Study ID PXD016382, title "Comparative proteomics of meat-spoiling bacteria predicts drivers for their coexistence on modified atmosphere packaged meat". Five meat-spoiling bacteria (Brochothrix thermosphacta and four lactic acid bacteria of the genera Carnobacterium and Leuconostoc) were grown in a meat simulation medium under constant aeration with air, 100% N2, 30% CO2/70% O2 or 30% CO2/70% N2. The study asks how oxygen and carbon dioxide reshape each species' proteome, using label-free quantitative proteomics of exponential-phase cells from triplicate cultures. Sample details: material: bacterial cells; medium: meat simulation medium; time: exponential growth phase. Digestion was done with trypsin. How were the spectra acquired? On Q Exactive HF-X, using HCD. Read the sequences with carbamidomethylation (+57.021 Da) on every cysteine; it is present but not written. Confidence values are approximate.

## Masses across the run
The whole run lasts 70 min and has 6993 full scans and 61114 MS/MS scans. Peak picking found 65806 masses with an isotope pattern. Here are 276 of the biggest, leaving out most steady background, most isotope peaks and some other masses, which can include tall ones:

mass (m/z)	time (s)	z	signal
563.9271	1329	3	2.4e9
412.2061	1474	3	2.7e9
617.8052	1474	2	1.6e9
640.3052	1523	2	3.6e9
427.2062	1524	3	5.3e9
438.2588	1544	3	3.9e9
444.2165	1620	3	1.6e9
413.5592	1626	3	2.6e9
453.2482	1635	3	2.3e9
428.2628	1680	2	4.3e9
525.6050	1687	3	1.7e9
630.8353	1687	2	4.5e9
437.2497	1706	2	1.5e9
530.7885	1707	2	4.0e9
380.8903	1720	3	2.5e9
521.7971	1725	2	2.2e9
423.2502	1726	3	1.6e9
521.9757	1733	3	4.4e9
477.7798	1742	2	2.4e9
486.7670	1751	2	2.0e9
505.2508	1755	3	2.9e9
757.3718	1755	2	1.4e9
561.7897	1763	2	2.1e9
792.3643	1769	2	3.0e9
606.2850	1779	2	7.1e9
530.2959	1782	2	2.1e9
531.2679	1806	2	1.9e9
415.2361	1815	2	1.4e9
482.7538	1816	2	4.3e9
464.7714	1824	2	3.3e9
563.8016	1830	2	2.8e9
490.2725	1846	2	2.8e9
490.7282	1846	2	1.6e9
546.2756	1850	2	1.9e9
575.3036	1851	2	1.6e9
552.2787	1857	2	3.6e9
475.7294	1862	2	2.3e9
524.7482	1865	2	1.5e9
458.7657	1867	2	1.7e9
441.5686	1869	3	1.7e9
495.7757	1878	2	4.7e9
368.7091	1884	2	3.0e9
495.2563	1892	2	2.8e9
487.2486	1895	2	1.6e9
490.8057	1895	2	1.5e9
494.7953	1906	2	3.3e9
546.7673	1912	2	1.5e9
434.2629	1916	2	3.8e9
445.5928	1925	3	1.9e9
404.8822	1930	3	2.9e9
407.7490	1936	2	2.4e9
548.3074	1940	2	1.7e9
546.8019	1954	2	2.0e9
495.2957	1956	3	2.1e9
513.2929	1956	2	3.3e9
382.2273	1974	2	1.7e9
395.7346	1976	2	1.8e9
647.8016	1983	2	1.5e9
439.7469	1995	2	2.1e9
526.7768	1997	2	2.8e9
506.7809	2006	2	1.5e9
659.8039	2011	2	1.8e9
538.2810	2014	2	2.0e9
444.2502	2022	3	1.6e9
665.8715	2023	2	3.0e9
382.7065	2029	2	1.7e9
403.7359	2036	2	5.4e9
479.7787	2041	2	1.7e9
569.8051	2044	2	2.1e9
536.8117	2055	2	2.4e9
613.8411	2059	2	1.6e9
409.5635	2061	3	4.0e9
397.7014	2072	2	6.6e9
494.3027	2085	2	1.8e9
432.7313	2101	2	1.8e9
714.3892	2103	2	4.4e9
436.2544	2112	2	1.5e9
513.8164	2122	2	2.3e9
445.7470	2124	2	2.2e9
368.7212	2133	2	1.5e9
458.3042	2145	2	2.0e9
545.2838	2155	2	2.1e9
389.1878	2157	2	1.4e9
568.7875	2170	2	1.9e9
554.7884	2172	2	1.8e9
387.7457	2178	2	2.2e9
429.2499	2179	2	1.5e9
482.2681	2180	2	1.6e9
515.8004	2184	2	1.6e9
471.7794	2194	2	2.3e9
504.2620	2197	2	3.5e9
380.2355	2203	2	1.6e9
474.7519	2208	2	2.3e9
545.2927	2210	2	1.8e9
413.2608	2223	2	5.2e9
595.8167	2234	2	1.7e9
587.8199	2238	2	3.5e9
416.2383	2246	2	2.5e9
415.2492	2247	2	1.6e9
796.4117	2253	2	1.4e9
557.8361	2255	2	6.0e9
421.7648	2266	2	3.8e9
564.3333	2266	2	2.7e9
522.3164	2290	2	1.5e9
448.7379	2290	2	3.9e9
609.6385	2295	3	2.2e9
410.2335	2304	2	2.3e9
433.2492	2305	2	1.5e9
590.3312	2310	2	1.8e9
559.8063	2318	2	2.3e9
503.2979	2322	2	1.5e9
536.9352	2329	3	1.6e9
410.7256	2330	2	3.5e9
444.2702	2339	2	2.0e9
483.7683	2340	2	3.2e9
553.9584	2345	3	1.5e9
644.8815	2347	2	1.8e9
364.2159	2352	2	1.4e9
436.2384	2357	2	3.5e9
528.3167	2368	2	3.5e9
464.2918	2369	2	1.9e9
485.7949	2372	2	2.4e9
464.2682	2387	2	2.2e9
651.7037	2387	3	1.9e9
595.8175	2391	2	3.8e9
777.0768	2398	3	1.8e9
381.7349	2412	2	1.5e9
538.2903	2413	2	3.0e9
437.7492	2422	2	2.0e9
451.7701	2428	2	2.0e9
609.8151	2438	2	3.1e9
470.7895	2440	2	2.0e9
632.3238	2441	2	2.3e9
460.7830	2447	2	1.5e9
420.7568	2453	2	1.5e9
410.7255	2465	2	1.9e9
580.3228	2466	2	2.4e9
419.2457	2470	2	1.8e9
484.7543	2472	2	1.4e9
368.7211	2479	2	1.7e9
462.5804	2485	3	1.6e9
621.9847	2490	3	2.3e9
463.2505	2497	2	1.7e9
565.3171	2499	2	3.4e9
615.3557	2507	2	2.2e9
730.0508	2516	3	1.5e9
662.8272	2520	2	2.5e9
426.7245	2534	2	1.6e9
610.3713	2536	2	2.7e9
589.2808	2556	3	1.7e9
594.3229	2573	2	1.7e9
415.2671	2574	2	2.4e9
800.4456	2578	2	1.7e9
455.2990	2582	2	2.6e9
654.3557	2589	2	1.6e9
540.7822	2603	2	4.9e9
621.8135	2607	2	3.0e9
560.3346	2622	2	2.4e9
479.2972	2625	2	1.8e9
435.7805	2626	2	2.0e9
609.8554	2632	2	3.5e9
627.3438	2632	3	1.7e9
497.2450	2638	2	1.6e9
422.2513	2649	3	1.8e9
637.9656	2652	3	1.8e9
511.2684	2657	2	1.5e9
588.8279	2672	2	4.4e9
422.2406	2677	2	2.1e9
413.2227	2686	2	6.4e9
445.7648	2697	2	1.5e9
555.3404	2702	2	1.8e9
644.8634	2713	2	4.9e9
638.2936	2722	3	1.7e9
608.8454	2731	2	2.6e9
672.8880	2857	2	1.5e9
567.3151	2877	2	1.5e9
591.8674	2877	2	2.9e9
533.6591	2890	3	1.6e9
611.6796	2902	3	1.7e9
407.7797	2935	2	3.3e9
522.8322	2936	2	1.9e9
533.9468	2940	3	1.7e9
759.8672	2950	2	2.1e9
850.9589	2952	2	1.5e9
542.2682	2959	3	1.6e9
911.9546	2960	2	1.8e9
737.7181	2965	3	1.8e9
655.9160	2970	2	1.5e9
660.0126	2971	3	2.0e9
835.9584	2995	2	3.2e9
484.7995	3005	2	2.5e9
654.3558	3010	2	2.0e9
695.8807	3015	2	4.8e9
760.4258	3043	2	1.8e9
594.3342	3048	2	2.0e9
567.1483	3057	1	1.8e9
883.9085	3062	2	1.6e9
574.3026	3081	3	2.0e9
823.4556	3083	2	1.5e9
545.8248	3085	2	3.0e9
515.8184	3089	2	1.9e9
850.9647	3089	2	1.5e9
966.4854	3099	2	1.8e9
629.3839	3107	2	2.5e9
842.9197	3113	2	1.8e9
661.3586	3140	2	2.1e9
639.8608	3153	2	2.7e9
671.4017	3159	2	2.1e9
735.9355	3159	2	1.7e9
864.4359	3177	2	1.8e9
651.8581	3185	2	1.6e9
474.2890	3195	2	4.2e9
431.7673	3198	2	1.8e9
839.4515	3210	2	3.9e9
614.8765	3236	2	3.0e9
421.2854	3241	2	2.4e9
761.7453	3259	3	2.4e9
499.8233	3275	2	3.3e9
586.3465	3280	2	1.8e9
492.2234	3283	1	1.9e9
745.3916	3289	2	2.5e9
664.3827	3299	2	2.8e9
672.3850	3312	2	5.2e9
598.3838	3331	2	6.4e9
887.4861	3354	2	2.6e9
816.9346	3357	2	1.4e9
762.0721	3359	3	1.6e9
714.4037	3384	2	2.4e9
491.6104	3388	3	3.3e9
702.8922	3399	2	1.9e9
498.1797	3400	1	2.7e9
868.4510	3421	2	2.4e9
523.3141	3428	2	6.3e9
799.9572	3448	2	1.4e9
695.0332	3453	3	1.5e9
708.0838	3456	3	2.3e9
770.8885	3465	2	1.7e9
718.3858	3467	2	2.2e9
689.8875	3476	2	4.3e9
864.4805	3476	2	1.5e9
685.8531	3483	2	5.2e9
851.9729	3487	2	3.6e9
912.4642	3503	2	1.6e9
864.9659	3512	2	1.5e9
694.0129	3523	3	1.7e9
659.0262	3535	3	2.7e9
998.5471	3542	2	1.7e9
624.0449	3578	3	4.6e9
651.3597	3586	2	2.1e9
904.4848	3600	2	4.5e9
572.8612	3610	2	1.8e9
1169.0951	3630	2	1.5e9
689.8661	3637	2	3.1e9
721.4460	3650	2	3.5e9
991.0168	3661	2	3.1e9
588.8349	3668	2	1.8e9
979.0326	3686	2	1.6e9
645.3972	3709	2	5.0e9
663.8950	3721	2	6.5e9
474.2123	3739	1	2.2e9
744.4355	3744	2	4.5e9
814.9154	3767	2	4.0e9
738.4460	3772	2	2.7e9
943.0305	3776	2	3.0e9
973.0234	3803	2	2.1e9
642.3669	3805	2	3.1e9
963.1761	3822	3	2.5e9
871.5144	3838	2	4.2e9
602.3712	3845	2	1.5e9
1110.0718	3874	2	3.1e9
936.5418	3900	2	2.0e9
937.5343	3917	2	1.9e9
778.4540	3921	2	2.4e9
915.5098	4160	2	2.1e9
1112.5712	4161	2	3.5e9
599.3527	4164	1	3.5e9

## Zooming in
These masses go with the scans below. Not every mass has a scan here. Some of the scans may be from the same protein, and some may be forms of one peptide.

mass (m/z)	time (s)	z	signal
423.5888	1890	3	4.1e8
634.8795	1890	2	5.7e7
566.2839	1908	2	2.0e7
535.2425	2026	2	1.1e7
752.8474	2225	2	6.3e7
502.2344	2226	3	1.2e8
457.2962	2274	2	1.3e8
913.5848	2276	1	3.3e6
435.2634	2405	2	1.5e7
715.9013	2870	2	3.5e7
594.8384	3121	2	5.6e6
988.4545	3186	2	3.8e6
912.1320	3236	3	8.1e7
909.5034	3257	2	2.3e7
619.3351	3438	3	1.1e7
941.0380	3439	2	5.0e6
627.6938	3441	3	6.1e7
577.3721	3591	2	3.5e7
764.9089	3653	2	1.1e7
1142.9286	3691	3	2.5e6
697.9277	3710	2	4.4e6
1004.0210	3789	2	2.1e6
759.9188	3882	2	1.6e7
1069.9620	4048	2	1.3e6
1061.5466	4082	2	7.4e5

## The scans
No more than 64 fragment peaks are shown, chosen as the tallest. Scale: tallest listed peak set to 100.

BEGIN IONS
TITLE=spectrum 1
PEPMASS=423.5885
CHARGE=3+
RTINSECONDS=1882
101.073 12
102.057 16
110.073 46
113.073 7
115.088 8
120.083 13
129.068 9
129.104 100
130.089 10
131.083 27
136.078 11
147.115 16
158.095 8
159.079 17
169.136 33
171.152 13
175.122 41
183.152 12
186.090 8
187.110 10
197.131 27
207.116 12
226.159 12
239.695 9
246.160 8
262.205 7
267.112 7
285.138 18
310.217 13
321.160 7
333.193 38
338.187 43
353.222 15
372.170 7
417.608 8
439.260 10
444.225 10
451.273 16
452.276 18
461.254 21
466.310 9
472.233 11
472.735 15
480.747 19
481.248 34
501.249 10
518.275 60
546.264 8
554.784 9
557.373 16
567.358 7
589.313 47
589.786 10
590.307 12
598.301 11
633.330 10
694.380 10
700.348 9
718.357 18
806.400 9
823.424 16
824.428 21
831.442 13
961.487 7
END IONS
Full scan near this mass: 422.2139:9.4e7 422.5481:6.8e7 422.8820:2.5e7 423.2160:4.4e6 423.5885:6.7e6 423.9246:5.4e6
Peptide call: IKPVLEAGQSAR
Reliability: 98%
From: Ribosome-binding ATPase YchF (ychF, A0A2R8A441)
Peaks accounted for: immonium Q = 101.073 | immonium E = 102.057 | y(1)-NH3 = 158.095 | y(1) = 175.122 | y(2) = 246.160 | internal-PVL = 310.217 | y(3) = 333.193 | internal-PVLE = 439.260 | y(4)-NH3 = 444.225 | y(4) = 461.254 | y(5)-NH3 = 501.249 | y(5) = 518.275 | y(6) = 589.313 | y(7)-H2O = 700.348 | y(7) = 718.357 | y(8) = 831.442

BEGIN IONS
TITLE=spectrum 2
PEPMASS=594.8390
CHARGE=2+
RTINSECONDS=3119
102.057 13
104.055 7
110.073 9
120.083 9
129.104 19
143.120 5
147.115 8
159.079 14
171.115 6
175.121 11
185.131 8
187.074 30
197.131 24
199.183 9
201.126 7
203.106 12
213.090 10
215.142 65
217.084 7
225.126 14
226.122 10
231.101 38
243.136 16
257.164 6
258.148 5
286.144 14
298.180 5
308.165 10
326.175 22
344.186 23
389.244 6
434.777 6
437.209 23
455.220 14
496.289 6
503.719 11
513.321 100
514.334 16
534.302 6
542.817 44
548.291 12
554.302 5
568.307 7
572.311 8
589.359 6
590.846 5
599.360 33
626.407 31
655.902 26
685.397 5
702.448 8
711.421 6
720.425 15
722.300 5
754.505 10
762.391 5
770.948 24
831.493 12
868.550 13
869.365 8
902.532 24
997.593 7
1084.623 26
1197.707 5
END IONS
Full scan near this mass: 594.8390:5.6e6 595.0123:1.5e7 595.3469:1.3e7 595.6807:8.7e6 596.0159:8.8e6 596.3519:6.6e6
Peptide call: DAVAELTVLEK via the M+1 peak
Reliability: 90%
From: Ribosome-binding ATPase YchF (ychF, A0A2R8A441)
Peaks accounted for: immonium E = 102.057 | y(1)-H2O = 129.104 | y(1) = 147.115 | a(2) = 159.079 | b(2) = 187.074 | a(3) = 258.148 | b(3) = 286.144 | y(3) = 389.244 | y(5) = 589.359 | y(6) = 702.448 | y(7) = 831.493 | y(8) = 902.532

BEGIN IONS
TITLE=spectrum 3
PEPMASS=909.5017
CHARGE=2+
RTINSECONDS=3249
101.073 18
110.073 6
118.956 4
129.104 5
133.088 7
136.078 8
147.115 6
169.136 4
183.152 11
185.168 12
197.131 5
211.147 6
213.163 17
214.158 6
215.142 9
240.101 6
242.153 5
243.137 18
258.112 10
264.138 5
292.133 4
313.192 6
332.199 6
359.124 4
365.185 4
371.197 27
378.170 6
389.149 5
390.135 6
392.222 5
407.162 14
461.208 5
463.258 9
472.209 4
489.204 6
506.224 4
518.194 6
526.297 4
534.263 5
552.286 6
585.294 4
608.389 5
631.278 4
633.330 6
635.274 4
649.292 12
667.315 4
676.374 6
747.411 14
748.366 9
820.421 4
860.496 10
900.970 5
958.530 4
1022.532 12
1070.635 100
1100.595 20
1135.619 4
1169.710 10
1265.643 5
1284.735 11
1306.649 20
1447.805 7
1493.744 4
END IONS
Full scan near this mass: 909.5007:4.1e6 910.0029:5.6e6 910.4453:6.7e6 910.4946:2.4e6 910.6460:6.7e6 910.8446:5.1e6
Peptide call: LEQYDVPIIANVAGSTK
Reliability: 99%
From: Dihydroorotate dehydrogenase (pyrD, A0A5F0MBX5)
Peaks accounted for: immonium Q = 101.073 | y(1)-H2O = 129.104 | immonium Y = 136.078 | y(1) = 147.115 | internal-VP-CO = 169.136 | internal-PI-CO = 183.152 | internal-VP = 197.131 | internal-PI = 211.147 | a(2) = 215.142 | internal-EQ-H2O = 240.101 | b(2) = 243.137 | internal-EQ = 258.112 | internal-QY-CO = 264.138 | internal-QY = 292.133 | b(3) = 371.197 | internal-YDV = 378.170 | y(4) = 392.222 | internal-QYD = 407.162 | y(5) = 463.258 | b(4) = 534.263 | internal-PIIANV = 608.389 | b(5)-H2O = 631.278 | b(5) = 649.292 | y(7) = 676.374 | y(8) = 747.411 | b(6) = 748.366 | y(9) = 860.496 | y(11) = 1070.635 | y(12) = 1169.710 | y(13) = 1284.735 | y(14) = 1447.805

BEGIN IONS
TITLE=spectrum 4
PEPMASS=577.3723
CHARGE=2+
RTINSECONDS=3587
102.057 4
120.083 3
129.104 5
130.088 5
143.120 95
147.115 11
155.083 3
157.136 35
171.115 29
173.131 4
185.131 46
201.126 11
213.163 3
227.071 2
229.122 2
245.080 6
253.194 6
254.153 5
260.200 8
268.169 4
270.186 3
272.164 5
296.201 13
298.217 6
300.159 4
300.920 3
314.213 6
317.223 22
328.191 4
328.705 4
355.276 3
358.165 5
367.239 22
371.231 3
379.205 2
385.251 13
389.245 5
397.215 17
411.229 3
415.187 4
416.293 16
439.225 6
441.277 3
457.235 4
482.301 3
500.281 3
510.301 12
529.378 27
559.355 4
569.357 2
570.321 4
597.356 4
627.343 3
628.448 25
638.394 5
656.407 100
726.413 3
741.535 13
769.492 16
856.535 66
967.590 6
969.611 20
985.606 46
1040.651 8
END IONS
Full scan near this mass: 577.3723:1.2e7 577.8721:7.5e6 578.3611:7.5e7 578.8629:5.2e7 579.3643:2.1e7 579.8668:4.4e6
Peptide call: LAISLPGLELK
Reliability: 99%
From: Dihydroorotate dehydrogenase (pyrD, A0A5F0MBX5)
Peaks accounted for: immonium E = 102.057 | y(1)-H2O = 129.104 | y(1)-NH3 = 130.088 | y(1) = 147.115 | a(2) = 157.136 | b(2) = 185.131 | internal-AIS-H2O = 254.153 | y(2) = 260.200 | internal-LPG = 268.169 | internal-AIS = 272.164 | internal-ISL-H2O = 296.201 | b(3) = 298.217 | internal-ISL = 314.213 | y(6) 2+ = 328.705 | b(4)-H2O = 367.239 | y(3)-H2O = 371.231 | b(4) = 385.251 | y(3) = 389.245 | internal-PGLE = 397.215 | internal-PGLEL = 510.301 | y(5) = 559.355 | y(6)-H2O = 638.394 | y(6) = 656.407 | y(7) = 769.492 | y(9) = 969.611 | y(10) = 1040.651
Probable co-eluting peptide: GIEDLVLVGIK (2+, m/z 578.36): b(2) = 171.115 | b(3) = 300.159 | y(3) = 317.223 | b(4) = 415.187 | y(4) = 416.293 | y(5) = 529.378 | b(6) = 627.343 | y(6) = 628.448 | y(7) = 741.535 | y(9) = 985.606

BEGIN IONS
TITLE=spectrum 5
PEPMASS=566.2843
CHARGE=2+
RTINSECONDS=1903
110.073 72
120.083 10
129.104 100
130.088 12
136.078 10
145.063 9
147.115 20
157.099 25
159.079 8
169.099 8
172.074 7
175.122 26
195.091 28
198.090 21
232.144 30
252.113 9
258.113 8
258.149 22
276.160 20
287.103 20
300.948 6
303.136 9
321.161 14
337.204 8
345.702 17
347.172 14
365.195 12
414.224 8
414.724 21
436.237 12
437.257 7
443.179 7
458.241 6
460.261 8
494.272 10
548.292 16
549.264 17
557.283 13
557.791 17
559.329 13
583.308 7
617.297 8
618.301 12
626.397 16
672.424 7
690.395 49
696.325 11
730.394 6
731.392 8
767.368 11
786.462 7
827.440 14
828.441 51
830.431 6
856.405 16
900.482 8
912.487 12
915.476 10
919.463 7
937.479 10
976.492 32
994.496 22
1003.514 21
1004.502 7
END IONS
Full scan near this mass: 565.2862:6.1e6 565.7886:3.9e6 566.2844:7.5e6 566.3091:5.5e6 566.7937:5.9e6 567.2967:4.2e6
Peptide call: HGGIAFGTDEK
Reliability: 99%
From: Dihydroorotate dehydrogenase (pyrD, A0A5F0MBX5)
Peaks accounted for: immonium H = 110.073 | immonium F = 120.083 | y(1)-H2O = 129.104 | y(1)-NH3 = 130.088 | y(1) = 147.115 | b(2) = 195.091 | b(3) = 252.113 | y(2)-H2O = 258.149 | y(2) = 276.160 | a(4) = 337.204 | b(4) = 365.195 | b(5) = 436.237 | y(5) = 549.264 | precursor-H2O 2+ = 557.283 | b(6) = 583.308 | y(6) = 696.325 | y(7) = 767.368 | b(9) = 856.405 | y(9)-H2O = 919.463 | y(9) = 937.479 | y(10)-H2O = 976.492 | y(10) = 994.496

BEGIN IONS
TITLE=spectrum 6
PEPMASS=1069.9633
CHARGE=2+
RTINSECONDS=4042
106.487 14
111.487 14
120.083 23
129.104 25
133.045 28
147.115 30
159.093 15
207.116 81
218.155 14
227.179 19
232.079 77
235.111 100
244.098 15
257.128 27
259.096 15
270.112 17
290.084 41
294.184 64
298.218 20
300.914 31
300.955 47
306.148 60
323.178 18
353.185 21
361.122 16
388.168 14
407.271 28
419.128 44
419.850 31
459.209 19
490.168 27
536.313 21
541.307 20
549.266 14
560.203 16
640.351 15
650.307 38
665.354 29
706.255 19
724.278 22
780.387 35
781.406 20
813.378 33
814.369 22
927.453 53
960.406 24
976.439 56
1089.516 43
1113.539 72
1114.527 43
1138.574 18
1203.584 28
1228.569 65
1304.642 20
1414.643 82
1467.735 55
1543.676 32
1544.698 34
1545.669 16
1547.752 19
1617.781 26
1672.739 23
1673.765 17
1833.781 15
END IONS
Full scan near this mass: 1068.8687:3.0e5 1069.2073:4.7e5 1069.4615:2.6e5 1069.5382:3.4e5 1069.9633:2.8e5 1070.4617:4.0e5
Peptide call: unassigned

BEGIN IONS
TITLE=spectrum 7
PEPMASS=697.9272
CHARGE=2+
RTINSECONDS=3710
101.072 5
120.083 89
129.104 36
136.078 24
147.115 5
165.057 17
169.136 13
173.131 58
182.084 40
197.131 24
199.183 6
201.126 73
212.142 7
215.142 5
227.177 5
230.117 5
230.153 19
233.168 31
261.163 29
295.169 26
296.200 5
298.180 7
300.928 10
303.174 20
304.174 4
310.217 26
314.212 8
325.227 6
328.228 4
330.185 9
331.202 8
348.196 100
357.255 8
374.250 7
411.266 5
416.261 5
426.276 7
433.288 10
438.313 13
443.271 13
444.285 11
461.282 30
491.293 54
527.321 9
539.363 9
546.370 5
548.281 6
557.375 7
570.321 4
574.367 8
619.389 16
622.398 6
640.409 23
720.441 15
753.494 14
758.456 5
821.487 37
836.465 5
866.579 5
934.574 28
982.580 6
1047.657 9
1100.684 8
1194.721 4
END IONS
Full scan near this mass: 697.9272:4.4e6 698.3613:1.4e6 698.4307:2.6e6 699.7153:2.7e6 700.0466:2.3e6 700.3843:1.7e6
Peptide call: SLFLLTTKPVLY
Reliability: 99%
From: Ribosome-binding ATPase YchF (ychF, A0A2R8A441)
Peaks accounted for: immonium F = 120.083 | immonium Y = 136.078 | internal-PV-CO = 169.136 | a(2) = 173.131 | y(1) = 182.084 | internal-PV = 197.131 | internal-LL-CO = 199.183 | b(2) = 201.126 | internal-TK-H2O = 212.142 | internal-LT = 215.142 | internal-LL = 227.177 | internal-TK = 230.153 | internal-LF-CO = 233.168 | internal-LF = 261.163 | y(2) = 295.169 | internal-PVL = 310.217 | internal-KPV = 325.227 | internal-LLT = 328.228 | b(3)-H2O = 330.185 | internal-TTK = 331.202 | b(3) = 348.196 | internal-LFL = 374.250 | internal-TKPV = 426.276 | a(4) = 433.288 | internal-KPVL = 438.313 | b(4)-H2O = 443.271 | internal-LTTK = 444.285 | b(4) = 461.282 | y(4) = 491.293 | a(5) = 546.370 | b(5) = 574.367 | y(5) = 619.389 | y(6) = 720.441 | b(7)-H2O = 758.456 | y(7) = 821.487 | y(8) = 934.574 | y(9) = 1047.657 | b(10) = 1100.684 | y(10) = 1194.721

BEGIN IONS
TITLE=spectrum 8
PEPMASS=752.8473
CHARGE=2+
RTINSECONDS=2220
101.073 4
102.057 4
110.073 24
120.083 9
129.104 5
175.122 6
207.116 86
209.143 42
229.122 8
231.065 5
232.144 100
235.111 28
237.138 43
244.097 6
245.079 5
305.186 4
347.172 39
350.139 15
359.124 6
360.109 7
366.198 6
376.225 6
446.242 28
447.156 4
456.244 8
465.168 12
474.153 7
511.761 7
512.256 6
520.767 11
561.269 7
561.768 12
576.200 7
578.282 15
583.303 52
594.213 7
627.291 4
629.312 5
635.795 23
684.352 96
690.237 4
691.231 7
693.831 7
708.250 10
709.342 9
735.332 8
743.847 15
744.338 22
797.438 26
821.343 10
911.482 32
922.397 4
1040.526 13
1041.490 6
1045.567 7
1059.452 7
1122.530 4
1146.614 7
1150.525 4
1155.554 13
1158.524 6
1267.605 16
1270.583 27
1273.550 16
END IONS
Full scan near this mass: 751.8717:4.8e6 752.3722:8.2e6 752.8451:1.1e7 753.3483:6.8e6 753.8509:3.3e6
Peptide call: SFDDENITHVDGR
Reliability: 99%
From: Ribosome-binding ATPase YchF (ychF, A0A2R8A441)
Peaks accounted for: immonium E = 102.057 | immonium H = 110.073 | immonium F = 120.083 | y(1) = 175.122 | a(2) = 207.116 | internal-HV-CO = 209.143 | internal-DD = 231.065 | y(2) = 232.144 | b(2) = 235.111 | internal-HV = 237.138 | internal-EN = 244.097 | internal-DE = 245.079 | y(3) = 347.172 | b(3) = 350.139 | internal-DEN = 359.124 | internal-DDE = 360.109 | y(4) = 446.242 | b(4)-H2O = 447.156 | y(8) 2+ = 456.244 | b(4) = 465.168 | internal-DDEN = 474.153 | y(9)-H2O 2+ = 511.761 | y(9)-NH3 2+ = 512.256 | y(9) 2+ = 520.767 | b(5)-H2O = 576.200 | y(10) 2+ = 578.282 | y(5) = 583.303 | b(5) = 594.213 | y(11) 2+ = 635.795 | y(6) = 684.352 | b(6)-NH3 = 691.231 | b(6) = 708.250 | precursor-H2O 2+ = 743.847 | precursor-NH3 2+ = 744.338 | y(7) = 797.438 | b(7) = 821.343 | y(8) = 911.482 | b(8) = 922.397 | y(9) = 1040.526 | b(9) = 1059.452 | y(10) = 1155.554 | b(10) = 1158.524 | y(11) = 1270.583 | b(11) = 1273.550

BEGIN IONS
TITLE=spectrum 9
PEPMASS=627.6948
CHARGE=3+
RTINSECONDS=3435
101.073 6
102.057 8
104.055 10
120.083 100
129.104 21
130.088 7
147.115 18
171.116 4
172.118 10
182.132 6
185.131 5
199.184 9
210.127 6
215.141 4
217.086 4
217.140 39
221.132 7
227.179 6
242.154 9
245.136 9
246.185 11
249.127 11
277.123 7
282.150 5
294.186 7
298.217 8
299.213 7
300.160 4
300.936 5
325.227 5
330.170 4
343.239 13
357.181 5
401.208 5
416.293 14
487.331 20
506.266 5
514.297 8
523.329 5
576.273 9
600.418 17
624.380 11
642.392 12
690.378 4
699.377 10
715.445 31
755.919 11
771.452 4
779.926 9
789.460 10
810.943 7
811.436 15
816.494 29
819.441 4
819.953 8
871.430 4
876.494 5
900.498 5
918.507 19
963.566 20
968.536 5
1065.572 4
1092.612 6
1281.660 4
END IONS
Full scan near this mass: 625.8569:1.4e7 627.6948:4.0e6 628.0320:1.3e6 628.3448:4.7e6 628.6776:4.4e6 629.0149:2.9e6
Peptide call: KTIPTTFEFTDIAGIVK
Reliability: 99%
From: Ribosome-binding ATPase YchF (ychF, A0A2R8A441)
Peaks accounted for: immonium E = 102.057 | immonium F = 120.083 | y(1)-H2O = 129.104 | y(1)-NH3 = 130.088 | y(1) = 147.115 | internal-GI = 171.116 | internal-IA = 185.131 | internal-TI = 215.141 | internal-TD = 217.086 | internal-TF-CO = 221.132 | internal-IAG = 242.154 | y(2) = 246.185 | internal-TF = 249.127 | internal-FE = 277.123 | internal-PTT-H2O = 282.150 | internal-PTT = 300.160 | b(3)-H2O = 325.227 | internal-TDI = 330.170 | b(3) = 343.239 | internal-DIAG = 357.181 | internal-TDIA = 401.208 | y(4) = 416.293 | y(5) = 487.331 | b(5)-H2O = 523.329 | internal-PTTFE = 576.273 | y(6) = 600.418 | b(6)-H2O = 624.380 | b(6) = 642.392 | y(7) = 715.445 | b(7)-H2O = 771.452 | b(7) = 789.460 | y(8) = 816.494 | b(8)-H2O = 900.498 | b(8) = 918.507 | y(9) = 963.566 | b(9) = 1065.572 | y(10) = 1092.612 | b(11) = 1281.660

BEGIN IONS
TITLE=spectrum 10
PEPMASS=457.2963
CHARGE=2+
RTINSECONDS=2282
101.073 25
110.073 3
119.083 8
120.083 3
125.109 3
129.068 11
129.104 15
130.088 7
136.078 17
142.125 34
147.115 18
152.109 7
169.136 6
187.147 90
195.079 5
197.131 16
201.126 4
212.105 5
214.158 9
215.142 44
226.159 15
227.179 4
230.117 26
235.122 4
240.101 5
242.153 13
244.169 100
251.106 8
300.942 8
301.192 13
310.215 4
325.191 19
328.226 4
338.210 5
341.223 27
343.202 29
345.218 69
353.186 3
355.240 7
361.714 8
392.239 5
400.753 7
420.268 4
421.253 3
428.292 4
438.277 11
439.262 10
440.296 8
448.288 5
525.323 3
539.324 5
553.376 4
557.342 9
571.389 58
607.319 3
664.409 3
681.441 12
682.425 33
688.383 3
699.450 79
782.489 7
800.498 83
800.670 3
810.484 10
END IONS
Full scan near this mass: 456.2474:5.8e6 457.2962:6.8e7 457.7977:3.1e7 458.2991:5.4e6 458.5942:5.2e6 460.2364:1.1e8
Peptide call: ITQLITPK
Reliability: 99%
From: Ribosome-binding ATPase YchF (ychF, A0A2R8A441)
Peaks accounted for: immonium Q = 101.073 | y(1)-H2O = 129.104 | y(1)-NH3 = 130.088 | y(1) = 147.115 | a(2) = 187.147 | b(2)-H2O = 197.131 | internal-TQ-H2O = 212.105 | internal-QL-CO = 214.158 | b(2) = 215.142 | y(2)-H2O = 226.159 | internal-LI = 227.179 | internal-TQ = 230.117 | internal-QL = 242.153 | y(2) = 244.169 | internal-LIT-H2O = 310.215 | b(3)-H2O = 325.191 | internal-LIT = 328.226 | y(6)-H2O 2+ = 341.223 | b(3) = 343.202 | y(3) = 345.218 | internal-QLI = 355.240 | y(7)-NH3 2+ = 392.239 | y(7) 2+ = 400.753 | b(4)-H2O = 438.277 | b(4)-NH3 = 439.262 | y(4)-H2O = 440.296 | precursor-H2O 2+ = 448.288 | y(5)-H2O = 553.376 | y(5) = 571.389 | y(6)-H2O = 681.441 | y(6)-NH3 = 682.425 | y(6) = 699.450 | y(7)-H2O = 782.489 | y(7) = 800.498

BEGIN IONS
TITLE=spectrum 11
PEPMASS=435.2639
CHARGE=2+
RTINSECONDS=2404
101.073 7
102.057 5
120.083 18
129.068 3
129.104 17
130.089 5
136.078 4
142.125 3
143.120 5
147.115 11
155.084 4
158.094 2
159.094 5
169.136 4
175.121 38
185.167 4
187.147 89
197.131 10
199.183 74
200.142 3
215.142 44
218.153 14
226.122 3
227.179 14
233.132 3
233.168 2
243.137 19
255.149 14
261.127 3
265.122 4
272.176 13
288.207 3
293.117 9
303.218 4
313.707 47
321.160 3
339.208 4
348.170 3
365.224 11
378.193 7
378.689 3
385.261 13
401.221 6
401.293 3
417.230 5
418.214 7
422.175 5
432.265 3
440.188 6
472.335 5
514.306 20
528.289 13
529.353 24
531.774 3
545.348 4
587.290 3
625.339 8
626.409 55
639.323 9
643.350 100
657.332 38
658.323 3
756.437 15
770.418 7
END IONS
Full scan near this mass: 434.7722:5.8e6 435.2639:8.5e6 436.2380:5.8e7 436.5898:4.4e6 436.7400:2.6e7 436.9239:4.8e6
Peptide call: LIEELPR
Reliability: 99%
From: Dihydroorotate dehydrogenase (pyrD, A0A5F0MBX5)
Peaks accounted for: immonium E = 102.057 | y(1)-NH3 = 158.094 | y(1) = 175.121 | a(2) = 199.183 | b(2) = 227.179 | y(2)-NH3 = 255.149 | y(2) = 272.176 | y(3) = 385.261 | y(4) = 514.306 | y(5)-H2O = 625.339 | y(5) = 643.350 | y(6) = 756.437
Probable co-eluting peptide: TLEYFAK (2+, m/z 436.24): y(1) = 147.115 | b(2) = 215.142 | y(2) = 218.153 | y(3) = 365.224 | y(4) = 528.289 | y(5) = 657.332 | y(6) = 770.418

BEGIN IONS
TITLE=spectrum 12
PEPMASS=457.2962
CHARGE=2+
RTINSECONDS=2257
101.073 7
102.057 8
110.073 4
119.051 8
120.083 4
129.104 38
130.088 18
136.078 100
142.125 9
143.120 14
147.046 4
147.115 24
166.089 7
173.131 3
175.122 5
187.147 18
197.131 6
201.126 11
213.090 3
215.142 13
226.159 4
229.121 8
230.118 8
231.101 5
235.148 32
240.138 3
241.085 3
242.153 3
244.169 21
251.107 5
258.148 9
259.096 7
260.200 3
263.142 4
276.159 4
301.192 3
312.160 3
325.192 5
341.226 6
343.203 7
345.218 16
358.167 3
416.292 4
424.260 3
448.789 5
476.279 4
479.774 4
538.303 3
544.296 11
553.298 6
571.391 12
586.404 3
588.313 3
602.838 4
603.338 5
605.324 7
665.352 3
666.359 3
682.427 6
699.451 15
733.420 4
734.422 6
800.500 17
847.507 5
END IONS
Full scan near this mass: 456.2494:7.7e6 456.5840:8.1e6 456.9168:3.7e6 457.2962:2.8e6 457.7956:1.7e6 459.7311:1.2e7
Same precursor as scan 10 and at about the same time. Shared peaks include scan 10's b(2), b(3), y(1), y(2), y(3), y(5), y(6) and y(7).
Peptide call: ITQLITPK
Reliability: 99%
From: Ribosome-binding ATPase YchF (ychF, A0A2R8A441)
Peaks accounted for: immonium Q = 101.073 | y(1)-H2O = 129.104 | y(1)-NH3 = 130.088 | y(1) = 147.115 | a(2) = 187.147 | b(2)-H2O = 197.131 | b(2) = 215.142 | y(2)-H2O = 226.159 | y(2) = 244.169 | b(3)-H2O = 325.192 | y(6)-H2O 2+ = 341.226 | b(3) = 343.203 | y(3) = 345.218 | y(5) = 571.391 | y(6)-NH3 = 682.427 | y(6) = 699.451 | y(7) = 800.500

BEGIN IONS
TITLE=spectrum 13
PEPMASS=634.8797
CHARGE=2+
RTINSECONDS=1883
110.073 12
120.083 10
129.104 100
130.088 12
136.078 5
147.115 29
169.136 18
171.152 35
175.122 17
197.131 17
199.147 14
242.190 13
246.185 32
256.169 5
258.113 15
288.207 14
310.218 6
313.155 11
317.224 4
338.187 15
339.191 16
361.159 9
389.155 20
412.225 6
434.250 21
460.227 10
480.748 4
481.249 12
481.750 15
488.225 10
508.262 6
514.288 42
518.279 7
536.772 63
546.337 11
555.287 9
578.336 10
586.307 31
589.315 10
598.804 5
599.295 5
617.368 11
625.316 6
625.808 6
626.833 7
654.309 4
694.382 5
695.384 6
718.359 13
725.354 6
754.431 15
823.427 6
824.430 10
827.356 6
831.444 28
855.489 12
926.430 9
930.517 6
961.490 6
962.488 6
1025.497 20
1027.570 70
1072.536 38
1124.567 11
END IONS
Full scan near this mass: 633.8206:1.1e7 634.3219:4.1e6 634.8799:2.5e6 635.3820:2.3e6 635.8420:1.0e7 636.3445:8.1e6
Same neutral mass as scan 1, in a different charge state and at about the same time. The peaks in common include that scan's y(1), y(5), y(6), y(7) and y(8).
Peptide call: IKPVLEAGQSAR
Reliability: 99%
From: Ribosome-binding ATPase YchF (ychF, A0A2R8A441)
Peaks accounted for: y(1) = 175.122 | b(2) = 242.190 | internal-EAG = 258.113 | internal-PVL = 310.218 | y(10) 2+ = 514.288 | y(5) = 518.279 | y(11) 2+ = 578.336 | y(6) = 589.315 | y(7) = 718.359 | y(8) = 831.444 | y(9) = 930.517 | y(10) = 1027.570

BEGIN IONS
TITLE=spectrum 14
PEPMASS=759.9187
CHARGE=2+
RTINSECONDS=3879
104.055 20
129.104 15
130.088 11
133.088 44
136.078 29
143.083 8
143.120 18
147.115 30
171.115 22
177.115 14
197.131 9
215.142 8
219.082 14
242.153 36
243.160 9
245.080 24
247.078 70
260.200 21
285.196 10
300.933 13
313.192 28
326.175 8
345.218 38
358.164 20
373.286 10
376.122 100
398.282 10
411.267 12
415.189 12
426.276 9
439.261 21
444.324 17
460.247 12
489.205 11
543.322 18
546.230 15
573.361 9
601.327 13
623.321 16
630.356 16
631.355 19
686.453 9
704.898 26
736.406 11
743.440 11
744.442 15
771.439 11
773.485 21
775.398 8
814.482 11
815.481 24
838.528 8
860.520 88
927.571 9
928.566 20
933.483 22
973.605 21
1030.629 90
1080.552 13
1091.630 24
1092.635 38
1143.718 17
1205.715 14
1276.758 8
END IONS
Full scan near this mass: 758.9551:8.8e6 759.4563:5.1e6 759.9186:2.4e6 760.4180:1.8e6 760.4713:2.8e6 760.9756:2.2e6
Peptide call: MDELGISSLEALIK
Reliability: 99%
From: Dihydroorotate dehydrogenase (pyrD, A0A5F0MBX5)
Peaks accounted for: immonium M = 104.055 | y(1)-H2O = 129.104 | y(1)-NH3 = 130.088 | y(1) = 147.115 | a(2) = 219.082 | internal-DE = 245.080 | b(2) = 247.078 | y(2) = 260.200 | internal-DEL = 358.164 | y(3) = 373.286 | b(3) = 376.122 | internal-DELG = 415.189 | y(4) = 444.324 | b(4) = 489.205 | b(5) = 546.230 | y(6) = 686.453 | y(7) = 773.485 | y(8) = 860.520 | y(9) = 973.605 | y(10) = 1030.629 | y(11) = 1143.718
Probable co-eluting peptide: GLAALYLAIGLDPTK (2+, m/z 758.45): b(2) = 171.115 | b(3) = 242.153 | b(4) = 313.192 | y(3) = 345.218 | b(5) = 426.276 | y(4) = 460.247 | y(6) = 630.356 | y(7) = 743.440 | y(8) = 814.482

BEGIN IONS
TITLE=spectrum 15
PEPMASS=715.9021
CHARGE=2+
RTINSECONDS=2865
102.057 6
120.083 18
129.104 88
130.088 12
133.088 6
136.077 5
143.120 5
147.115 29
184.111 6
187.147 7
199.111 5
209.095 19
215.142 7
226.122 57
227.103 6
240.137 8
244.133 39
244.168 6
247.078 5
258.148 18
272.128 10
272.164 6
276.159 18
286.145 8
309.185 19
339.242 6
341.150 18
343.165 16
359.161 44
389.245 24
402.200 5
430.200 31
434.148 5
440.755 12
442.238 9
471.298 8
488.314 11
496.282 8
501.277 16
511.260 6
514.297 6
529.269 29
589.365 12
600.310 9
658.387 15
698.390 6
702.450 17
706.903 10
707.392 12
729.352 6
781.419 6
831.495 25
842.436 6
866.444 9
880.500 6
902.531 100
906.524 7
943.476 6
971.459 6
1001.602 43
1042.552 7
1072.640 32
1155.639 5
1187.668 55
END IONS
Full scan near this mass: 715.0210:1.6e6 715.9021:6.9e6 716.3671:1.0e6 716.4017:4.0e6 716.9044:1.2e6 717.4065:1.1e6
Peptide call: DKDAVAELTVLEK
Reliability: 99%
From: Ribosome-binding ATPase YchF (ychF, A0A2R8A441)
Peaks accounted for: immonium E = 102.057 | y(1)-H2O = 129.104 | y(1)-NH3 = 130.088 | y(1) = 147.115 | internal-LT-CO = 187.147 | internal-LT = 215.142 | b(2)-H2O = 226.122 | b(2)-NH3 = 227.103 | b(2) = 244.133 | y(2)-H2O = 258.148 | y(2) = 276.159 | internal-DAV = 286.145 | b(3)-H2O = 341.150 | b(3) = 359.161 | y(3) = 389.245 | b(4) = 430.200 | y(4) = 488.314 | a(5) = 501.277 | b(5)-H2O = 511.260 | b(5) = 529.269 | y(5) = 589.365 | b(6) = 600.310 | y(12) 2+ = 658.387 | y(6) = 702.450 | precursor-NH3 2+ = 707.392 | b(7) = 729.352 | y(7) = 831.495 | b(8) = 842.436 | y(8) = 902.531 | y(9) = 1001.602 | b(10) = 1042.552 | y(10) = 1072.640 | b(11) = 1155.639 | y(11) = 1187.668

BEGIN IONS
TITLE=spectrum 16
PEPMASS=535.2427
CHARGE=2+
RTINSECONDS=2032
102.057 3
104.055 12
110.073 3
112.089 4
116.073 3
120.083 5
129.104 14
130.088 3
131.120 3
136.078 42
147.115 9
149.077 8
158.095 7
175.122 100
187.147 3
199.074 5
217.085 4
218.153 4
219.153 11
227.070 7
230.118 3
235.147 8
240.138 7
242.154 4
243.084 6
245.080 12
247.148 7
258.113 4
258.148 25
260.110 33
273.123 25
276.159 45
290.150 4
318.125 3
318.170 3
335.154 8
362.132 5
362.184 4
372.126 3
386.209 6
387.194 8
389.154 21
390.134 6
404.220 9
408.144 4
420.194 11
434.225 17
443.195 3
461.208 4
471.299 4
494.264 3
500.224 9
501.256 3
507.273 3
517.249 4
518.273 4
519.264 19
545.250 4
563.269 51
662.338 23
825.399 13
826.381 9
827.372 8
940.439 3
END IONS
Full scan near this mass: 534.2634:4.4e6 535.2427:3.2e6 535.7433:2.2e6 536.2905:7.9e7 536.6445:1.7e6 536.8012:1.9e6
Peptide call: EDYVEVCR
Reliability: 99%
From: Dihydroorotate dehydrogenase (pyrD, A0A5F0MBX5)
Peaks accounted for: a(1) = 102.057 | immonium R-NH3 = 112.089 | immonium Y = 136.078 | y(1)-NH3 = 158.095 | y(1) = 175.122 | a(2) = 217.085 | b(2)-H2O = 227.070 | b(2) = 245.080 | internal-VC = 260.110 | y(2)-NH3 = 318.125 | y(2) = 335.154 | internal-EVC = 389.154 | b(3)-H2O = 390.134 | b(3) = 408.144 | y(3) = 434.225 | y(4) = 563.269 | y(5) = 662.338 | y(6) = 825.399 | y(7) = 940.439

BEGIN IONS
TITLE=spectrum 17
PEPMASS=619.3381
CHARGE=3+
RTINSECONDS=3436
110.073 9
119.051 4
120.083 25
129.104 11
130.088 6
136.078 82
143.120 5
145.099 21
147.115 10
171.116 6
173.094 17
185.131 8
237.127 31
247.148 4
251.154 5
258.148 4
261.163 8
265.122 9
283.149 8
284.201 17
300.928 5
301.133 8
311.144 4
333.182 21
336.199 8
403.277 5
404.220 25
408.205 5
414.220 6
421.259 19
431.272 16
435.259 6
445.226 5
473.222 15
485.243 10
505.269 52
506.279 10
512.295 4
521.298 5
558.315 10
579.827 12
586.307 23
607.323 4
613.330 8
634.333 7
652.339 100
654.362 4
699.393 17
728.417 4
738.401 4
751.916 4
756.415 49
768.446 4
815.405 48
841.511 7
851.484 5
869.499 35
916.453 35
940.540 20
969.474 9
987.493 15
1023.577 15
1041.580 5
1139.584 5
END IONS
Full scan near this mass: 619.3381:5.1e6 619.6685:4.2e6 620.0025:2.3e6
Peptide call: TAYHLLGLATYFTAGEK
Reliability: 90%
From: Ribosome-binding ATPase YchF (ychF, A0A2R8A441)
Peaks accounted for: immonium H = 110.073 | immonium F = 120.083 | y(1)-H2O = 129.104 | y(1)-NH3 = 130.088 | immonium Y = 136.078 | internal-LG-CO = 143.120 | a(2) = 145.099 | y(1) = 147.115 | internal-LG = 171.116 | b(2) = 173.094 | internal-LA = 185.131 | internal-TY-CO = 237.127 | internal-HL = 251.154 | y(2)-H2O = 258.148 | internal-TY = 265.122 | internal-YF-CO = 283.149 | internal-LLG = 284.201 | internal-YH = 301.133 | internal-YF = 311.144 | y(3) = 333.182 | y(4) = 404.220 | y(7) 2+ = 408.205 | internal-YHL = 414.220 | internal-HLLG = 421.259 | b(8) 2+ = 435.259 | a(4) = 445.226 | b(4) = 473.222 | y(9)-H2O 2+ = 485.243 | y(5) = 505.269 | b(10)-H2O 2+ = 512.295 | b(10) 2+ = 521.298 | a(5) = 558.315 | b(5) = 586.307 | precursor-H2O 3+ = 613.330 | y(6)-H2O = 634.333 | y(6) = 652.339 | b(6) = 699.393 | a(7) = 728.417 | b(7)-H2O = 738.401 | y(14)-H2O 2+ = 751.916 | b(7) = 756.415 | y(7) = 815.405 | a(8) = 841.511 | b(8)-H2O = 851.484 | b(8) = 869.499 | y(8) = 916.453 | b(9) = 940.540 | y(9)-H2O = 969.474 | y(9) = 987.493 | b(10)-H2O = 1023.577 | b(10) = 1041.580 | y(11)-H2O = 1139.584

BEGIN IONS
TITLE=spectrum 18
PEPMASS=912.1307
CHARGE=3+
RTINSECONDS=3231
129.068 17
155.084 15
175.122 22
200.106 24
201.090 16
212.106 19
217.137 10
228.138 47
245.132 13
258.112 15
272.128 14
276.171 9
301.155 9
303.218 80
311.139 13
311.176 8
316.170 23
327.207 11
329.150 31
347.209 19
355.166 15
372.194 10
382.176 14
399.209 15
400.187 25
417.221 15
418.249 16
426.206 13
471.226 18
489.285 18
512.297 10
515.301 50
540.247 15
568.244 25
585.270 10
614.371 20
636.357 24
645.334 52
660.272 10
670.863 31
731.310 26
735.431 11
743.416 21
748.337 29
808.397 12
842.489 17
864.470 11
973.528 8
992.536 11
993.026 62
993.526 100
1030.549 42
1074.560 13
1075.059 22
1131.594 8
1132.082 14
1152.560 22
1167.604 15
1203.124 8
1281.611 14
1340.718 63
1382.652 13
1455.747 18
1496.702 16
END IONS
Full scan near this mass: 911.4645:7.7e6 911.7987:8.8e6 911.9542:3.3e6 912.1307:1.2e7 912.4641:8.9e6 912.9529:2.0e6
Peptide call: AGAEAANYPFATIDPNVGMVEVPDKR via the M+2 peak
Reliability: 99%
From: Ribosome-binding ATPase YchF (ychF, A0A2R8A441)
Peaks accounted for: b(2) = 129.068 | y(1) = 175.122 | b(3) = 200.106 | internal-AE = 201.090 | internal-PN = 212.106 | internal-PF-CO = 217.137 | internal-PF = 245.132 | internal-GAE = 258.112 | internal-AEA = 272.128 | a(4) = 301.155 | y(2) = 303.218 | b(4)-H2O = 311.139 | internal-PNV = 311.176 | internal-PFA = 316.170 | b(4) = 329.150 | a(5) = 372.194 | b(5)-H2O = 382.176 | b(5) = 400.187 | internal-PFAT = 417.221 | y(3) = 418.249 | internal-DPNV = 426.206 | b(6) = 471.226 | y(4) = 515.301 | b(7)-NH3 = 568.244 | b(7) = 585.270 | y(5) = 614.371 | internal-PFATID = 645.334 | y(12) 2+ = 670.863 | b(8)-NH3 = 731.310 | y(6) = 743.416 | b(8) = 748.337 | y(7) = 842.489 | y(8) = 973.528 | y(18) 2+ = 993.026 | y(18) 2+ 13C = 993.526 | y(9) = 1030.549 | y(19) 2+ = 1074.560 | y(19) 2+ 13C = 1075.059 | y(12) = 1340.718 | y(13) = 1455.747

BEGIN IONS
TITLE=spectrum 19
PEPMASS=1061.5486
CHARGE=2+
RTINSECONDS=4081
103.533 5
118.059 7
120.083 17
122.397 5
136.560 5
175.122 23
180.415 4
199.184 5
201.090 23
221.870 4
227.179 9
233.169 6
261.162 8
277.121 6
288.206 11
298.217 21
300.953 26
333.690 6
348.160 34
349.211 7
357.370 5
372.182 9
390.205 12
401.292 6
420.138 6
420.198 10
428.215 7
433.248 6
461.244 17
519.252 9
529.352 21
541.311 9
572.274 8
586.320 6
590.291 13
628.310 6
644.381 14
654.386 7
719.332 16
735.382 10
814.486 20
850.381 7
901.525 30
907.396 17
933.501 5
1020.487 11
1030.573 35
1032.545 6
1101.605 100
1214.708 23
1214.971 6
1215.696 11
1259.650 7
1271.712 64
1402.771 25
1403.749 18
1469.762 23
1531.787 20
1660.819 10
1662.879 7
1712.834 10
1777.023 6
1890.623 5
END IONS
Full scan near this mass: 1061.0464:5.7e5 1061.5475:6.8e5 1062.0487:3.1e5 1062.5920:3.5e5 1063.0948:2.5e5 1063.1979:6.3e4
Peptide call: AEFLEEMGIAESGLDQLIR via the M+1 peak
Reliability: 99%
From: Ribosome-binding ATPase YchF (ychF, A0A2R8A441)
Peaks accounted for: immonium F = 120.083 | y(1) = 175.122 | internal-LI-CO = 199.184 | b(2) = 201.090 | internal-LI = 227.179 | internal-FL-CO = 233.169 | internal-FL = 261.162 | internal-EF = 277.121 | y(2) = 288.206 | b(3) = 348.160 | internal-LEE = 372.182 | internal-EFL = 390.205 | y(3) = 401.292 | a(4) = 433.248 | b(4) = 461.244 | internal-EFLE = 519.252 | y(4) = 529.352 | b(5)-H2O = 572.274 | b(5) = 590.291 | y(5) = 644.381 | b(6) = 719.332 | y(7) = 814.486 | b(7) = 850.381 | y(8) = 901.525 | b(8) = 907.396 | b(9) = 1020.487 | y(9) = 1030.573 | y(10) = 1101.605 | y(11) = 1214.708 | y(12) = 1271.712 | y(13) = 1402.771 | y(14) = 1531.787 | y(15) = 1660.819

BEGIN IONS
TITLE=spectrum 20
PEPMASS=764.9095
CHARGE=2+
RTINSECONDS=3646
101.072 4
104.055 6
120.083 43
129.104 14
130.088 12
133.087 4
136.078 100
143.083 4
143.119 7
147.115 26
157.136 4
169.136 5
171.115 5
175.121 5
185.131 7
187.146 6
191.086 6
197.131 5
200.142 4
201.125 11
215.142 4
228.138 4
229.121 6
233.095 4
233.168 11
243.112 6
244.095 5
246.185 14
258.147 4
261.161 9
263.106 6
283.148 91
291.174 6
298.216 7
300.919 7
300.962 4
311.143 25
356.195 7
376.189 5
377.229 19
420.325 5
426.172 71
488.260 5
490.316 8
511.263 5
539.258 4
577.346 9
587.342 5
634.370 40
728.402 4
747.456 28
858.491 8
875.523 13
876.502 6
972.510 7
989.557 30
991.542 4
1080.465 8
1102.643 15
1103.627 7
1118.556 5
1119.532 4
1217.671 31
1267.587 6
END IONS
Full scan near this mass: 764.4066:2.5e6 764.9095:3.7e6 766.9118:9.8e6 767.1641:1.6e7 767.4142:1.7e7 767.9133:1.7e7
Peptide call: YFDLNQLGSIMVK via the M+1 peak
Reliability: 99%
From: Dihydroorotate dehydrogenase (pyrD, A0A5F0MBX5)
Peaks accounted for: immonium Q = 101.072 | immonium M = 104.055 | immonium F = 120.083 | y(1)-H2O = 129.104 | y(1)-NH3 = 130.088 | immonium Y = 136.078 | internal-LG-CO = 143.119 | y(1) = 147.115 | internal-LG = 171.115 | internal-LN-CO = 200.142 | internal-SI = 201.125 | internal-LN = 228.138 | internal-DL = 229.121 | internal-NQ = 243.112 | y(2) = 246.185 | internal-LGS = 258.147 | internal-FD = 263.106 | a(2) = 283.148 | b(2) = 311.143 | internal-LNQ = 356.195 | internal-FDL = 376.189 | y(3) = 377.229 | b(3) = 426.172 | y(4) = 490.316 | a(4) = 511.263 | b(4) = 539.258 | y(5) = 577.346 | y(6) = 634.370 | y(7) = 747.456 | y(8)-NH3 = 858.491 | y(9) = 989.557 | y(10) = 1102.643 | y(11) = 1217.671

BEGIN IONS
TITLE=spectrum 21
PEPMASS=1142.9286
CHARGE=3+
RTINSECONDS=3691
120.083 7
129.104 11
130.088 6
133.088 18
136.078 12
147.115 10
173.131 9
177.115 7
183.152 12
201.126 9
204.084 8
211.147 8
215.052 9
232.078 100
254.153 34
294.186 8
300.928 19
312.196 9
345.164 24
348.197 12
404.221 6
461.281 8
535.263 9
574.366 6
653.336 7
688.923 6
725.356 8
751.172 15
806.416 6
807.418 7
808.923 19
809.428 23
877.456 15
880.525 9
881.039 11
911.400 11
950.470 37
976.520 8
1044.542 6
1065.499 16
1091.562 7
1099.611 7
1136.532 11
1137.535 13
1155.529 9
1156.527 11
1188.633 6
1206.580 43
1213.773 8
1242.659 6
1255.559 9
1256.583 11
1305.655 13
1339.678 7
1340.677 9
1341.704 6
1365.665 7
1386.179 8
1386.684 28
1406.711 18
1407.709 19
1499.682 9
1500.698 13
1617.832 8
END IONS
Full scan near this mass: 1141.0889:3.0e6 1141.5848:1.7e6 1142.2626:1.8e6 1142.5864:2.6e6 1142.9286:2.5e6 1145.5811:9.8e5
Peptide call: SLFLLTTKPVLYVAN(deam)VGEEDVADPSNNEYVK via the M+1 peak
Reliability: 70%
Also possible: SLFLLTTKPVLYVANVGEEDVADPSNNEYVK via the M+2 peak (prob. 15%)
From: Ribosome-binding ATPase YchF (ychF, A0A2R8A441)
Peaks accounted for (top candidate): immonium F = 120.083 | y(1)-H2O = 129.104 | y(1)-NH3 = 130.088 | immonium Y = 136.078 | y(1) = 147.115 | a(2) = 173.131 | b(2) = 201.126 | b(3) = 348.197 | b(4) = 461.281 | b(5) = 574.366 | b(12) 2+ = 688.923 | y(8) = 950.470 | y(9) = 1065.499 | y(10) = 1136.532 | y(10) 13C = 1137.535 | b(11) = 1213.773

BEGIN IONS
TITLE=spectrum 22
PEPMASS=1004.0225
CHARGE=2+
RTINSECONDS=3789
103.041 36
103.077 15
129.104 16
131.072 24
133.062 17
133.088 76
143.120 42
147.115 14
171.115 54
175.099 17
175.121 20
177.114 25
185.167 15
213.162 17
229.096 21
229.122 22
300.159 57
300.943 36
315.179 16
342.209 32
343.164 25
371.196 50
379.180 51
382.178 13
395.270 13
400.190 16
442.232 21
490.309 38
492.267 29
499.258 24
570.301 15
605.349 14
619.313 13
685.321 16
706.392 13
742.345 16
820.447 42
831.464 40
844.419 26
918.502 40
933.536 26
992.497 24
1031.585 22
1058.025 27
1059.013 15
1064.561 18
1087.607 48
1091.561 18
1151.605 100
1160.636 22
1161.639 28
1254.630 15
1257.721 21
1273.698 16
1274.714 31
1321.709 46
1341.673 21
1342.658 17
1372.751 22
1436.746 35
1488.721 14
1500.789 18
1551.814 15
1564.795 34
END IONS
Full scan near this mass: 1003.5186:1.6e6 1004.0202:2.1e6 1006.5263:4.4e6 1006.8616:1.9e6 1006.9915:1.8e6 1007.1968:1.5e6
Peptide call: AVEAAGADGISMINTLLGM(ox)R via the M+1 peak
Reliability: 99%
From: Dihydroorotate dehydrogenase (pyrD, A0A5F0MBX5)
Peaks accounted for: a(2) = 143.120 | b(2) = 171.115 | y(1) = 175.121 | internal-VE = 229.122 | b(3) = 300.159 | y(3)-CH4SO = 315.179 | b(4) = 371.196 | y(3) = 379.180 | b(5) = 442.232 | y(4) = 492.267 | b(6) = 499.258 | b(7) = 570.301 | y(5) = 605.349 | b(8) = 685.321 | y(6) = 706.392 | b(9) = 742.345 | y(7) = 820.447 | y(8) = 933.536 | y(9) = 1064.561 | y(10)-CH4SO = 1087.607 | y(10) = 1151.605 | y(12)-CH4SO = 1257.721 | y(12) = 1321.709 | y(13) = 1436.746 | y(15) = 1564.795

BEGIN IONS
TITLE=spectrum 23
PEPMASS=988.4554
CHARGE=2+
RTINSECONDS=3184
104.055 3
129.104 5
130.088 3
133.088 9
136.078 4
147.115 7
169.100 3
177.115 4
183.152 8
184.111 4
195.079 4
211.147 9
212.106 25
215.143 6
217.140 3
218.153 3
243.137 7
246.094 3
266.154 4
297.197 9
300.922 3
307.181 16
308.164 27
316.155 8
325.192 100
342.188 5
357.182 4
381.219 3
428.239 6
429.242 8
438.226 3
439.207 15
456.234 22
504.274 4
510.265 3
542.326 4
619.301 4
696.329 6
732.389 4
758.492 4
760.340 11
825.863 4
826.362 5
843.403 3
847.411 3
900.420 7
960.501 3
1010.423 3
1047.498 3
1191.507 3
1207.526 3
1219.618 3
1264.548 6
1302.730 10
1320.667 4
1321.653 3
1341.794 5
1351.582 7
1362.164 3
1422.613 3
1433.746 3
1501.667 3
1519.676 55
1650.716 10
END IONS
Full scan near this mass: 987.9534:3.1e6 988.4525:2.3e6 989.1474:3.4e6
Peptide call: NPIMPASGCFGFGEEYAK via the M+1 peak
Reliability: 99%
From: Dihydroorotate dehydrogenase (pyrD, A0A5F0MBX5)
Peaks accounted for: immonium M = 104.055 | y(1)-H2O = 129.104 | y(1)-NH3 = 130.088 | immonium Y = 136.078 | y(1) = 147.115 | internal-PA = 169.100 | internal-PI-CO = 183.152 | a(2) = 184.111 | b(2)-NH3 = 195.079 | internal-PI = 211.147 | b(2) = 212.106 | y(2) = 218.153 | a(3) = 297.197 | b(3)-H2O = 307.181 | b(3)-NH3 = 308.164 | b(3) = 325.192 | internal-PIM = 342.188 | y(3) = 381.219 | a(4) = 428.239 | b(4)-H2O = 438.226 | b(4)-NH3 = 439.207 | b(4) = 456.234 | y(4) = 510.265 | y(6) = 696.329 | y(14) 2+ = 760.340 | y(15) 2+ = 825.863 | y(15) 2+ 13C = 826.362 | y(7) = 843.403 | y(8) = 900.420 | y(9) = 1047.498 | y(10) = 1207.526 | y(11) = 1264.548 | y(12) = 1351.582 | y(13) = 1422.613 | y(14)-H2O = 1501.667 | y(14) = 1519.676 | y(15) = 1650.716

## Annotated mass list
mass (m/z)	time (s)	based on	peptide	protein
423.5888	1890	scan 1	IKPVLEAGQSAR	ychF
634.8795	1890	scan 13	IKPVLEAGQSAR	ychF
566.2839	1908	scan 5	HGGIAFGTDEK	pyrD
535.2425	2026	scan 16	EDYVEVCR	pyrD
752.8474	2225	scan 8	SFDDENITHVDGR	ychF
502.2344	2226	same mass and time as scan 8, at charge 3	SFDDENITHVDGR	ychF
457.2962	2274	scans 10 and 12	ITQLITPK	ychF
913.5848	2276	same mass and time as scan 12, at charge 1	ITQLITPK	ychF
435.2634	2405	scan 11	LIEELPR	pyrD
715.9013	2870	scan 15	DKDAVAELTVLEK	ychF
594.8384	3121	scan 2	DAVAELTVLEK via the M+1 peak	ychF
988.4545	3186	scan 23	NPIMPASGCFGFGEEYAK via the M+1 peak	pyrD
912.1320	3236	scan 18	AGAEAANYPFATIDPNVGMVEVPDKR via the M+2 peak	ychF
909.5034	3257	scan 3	LEQYDVPIIANVAGSTK	pyrD
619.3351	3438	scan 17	TAYHLLGLATYFTAGEK	ychF
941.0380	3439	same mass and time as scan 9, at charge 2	KTIPTTFEFTDIAGIVK	ychF
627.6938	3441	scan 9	KTIPTTFEFTDIAGIVK	ychF
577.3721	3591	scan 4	LAISLPGLELK	pyrD
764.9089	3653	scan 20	YFDLNQLGSIMVK via the M+1 peak	pyrD
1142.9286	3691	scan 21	SLFLLTTKPVLYVAN(deam)VGEEDVADPSNNEYVK via the M+1 peak (uncertain)	ychF
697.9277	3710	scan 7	SLFLLTTKPVLY	ychF
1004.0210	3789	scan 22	AVEAAGADGISMINTLLGM(ox)R via the M+1 peak	pyrD
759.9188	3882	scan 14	MDELGISSLEALIK	pyrD
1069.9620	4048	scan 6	unassigned	-
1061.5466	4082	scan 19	AEFLEEMGIAESGLDQLIR via the M+1 peak	ychF

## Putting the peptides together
- Scans 1, 2, 7, 8, 9, 10, 12, 13, 15, 17, 18, 19 and 21: 11 peptides of Ribosome-binding ATPase YchF (ychF, A0A2R8A441). These scans cover residues 25-50, 54-78, 106-118, 155-179, 193-223 and 256-291 of its 366 residues.
- Scans 3, 4, 5, 11, 14, 16, 20, 22 and 23: 9 peptides of Dihydroorotate dehydrogenase (pyrD, A0A5F0MBX5). These scans cover residues 4-45, 89-113, 135-145, 179-198, 278-284 and 286-299 of its 305 residues.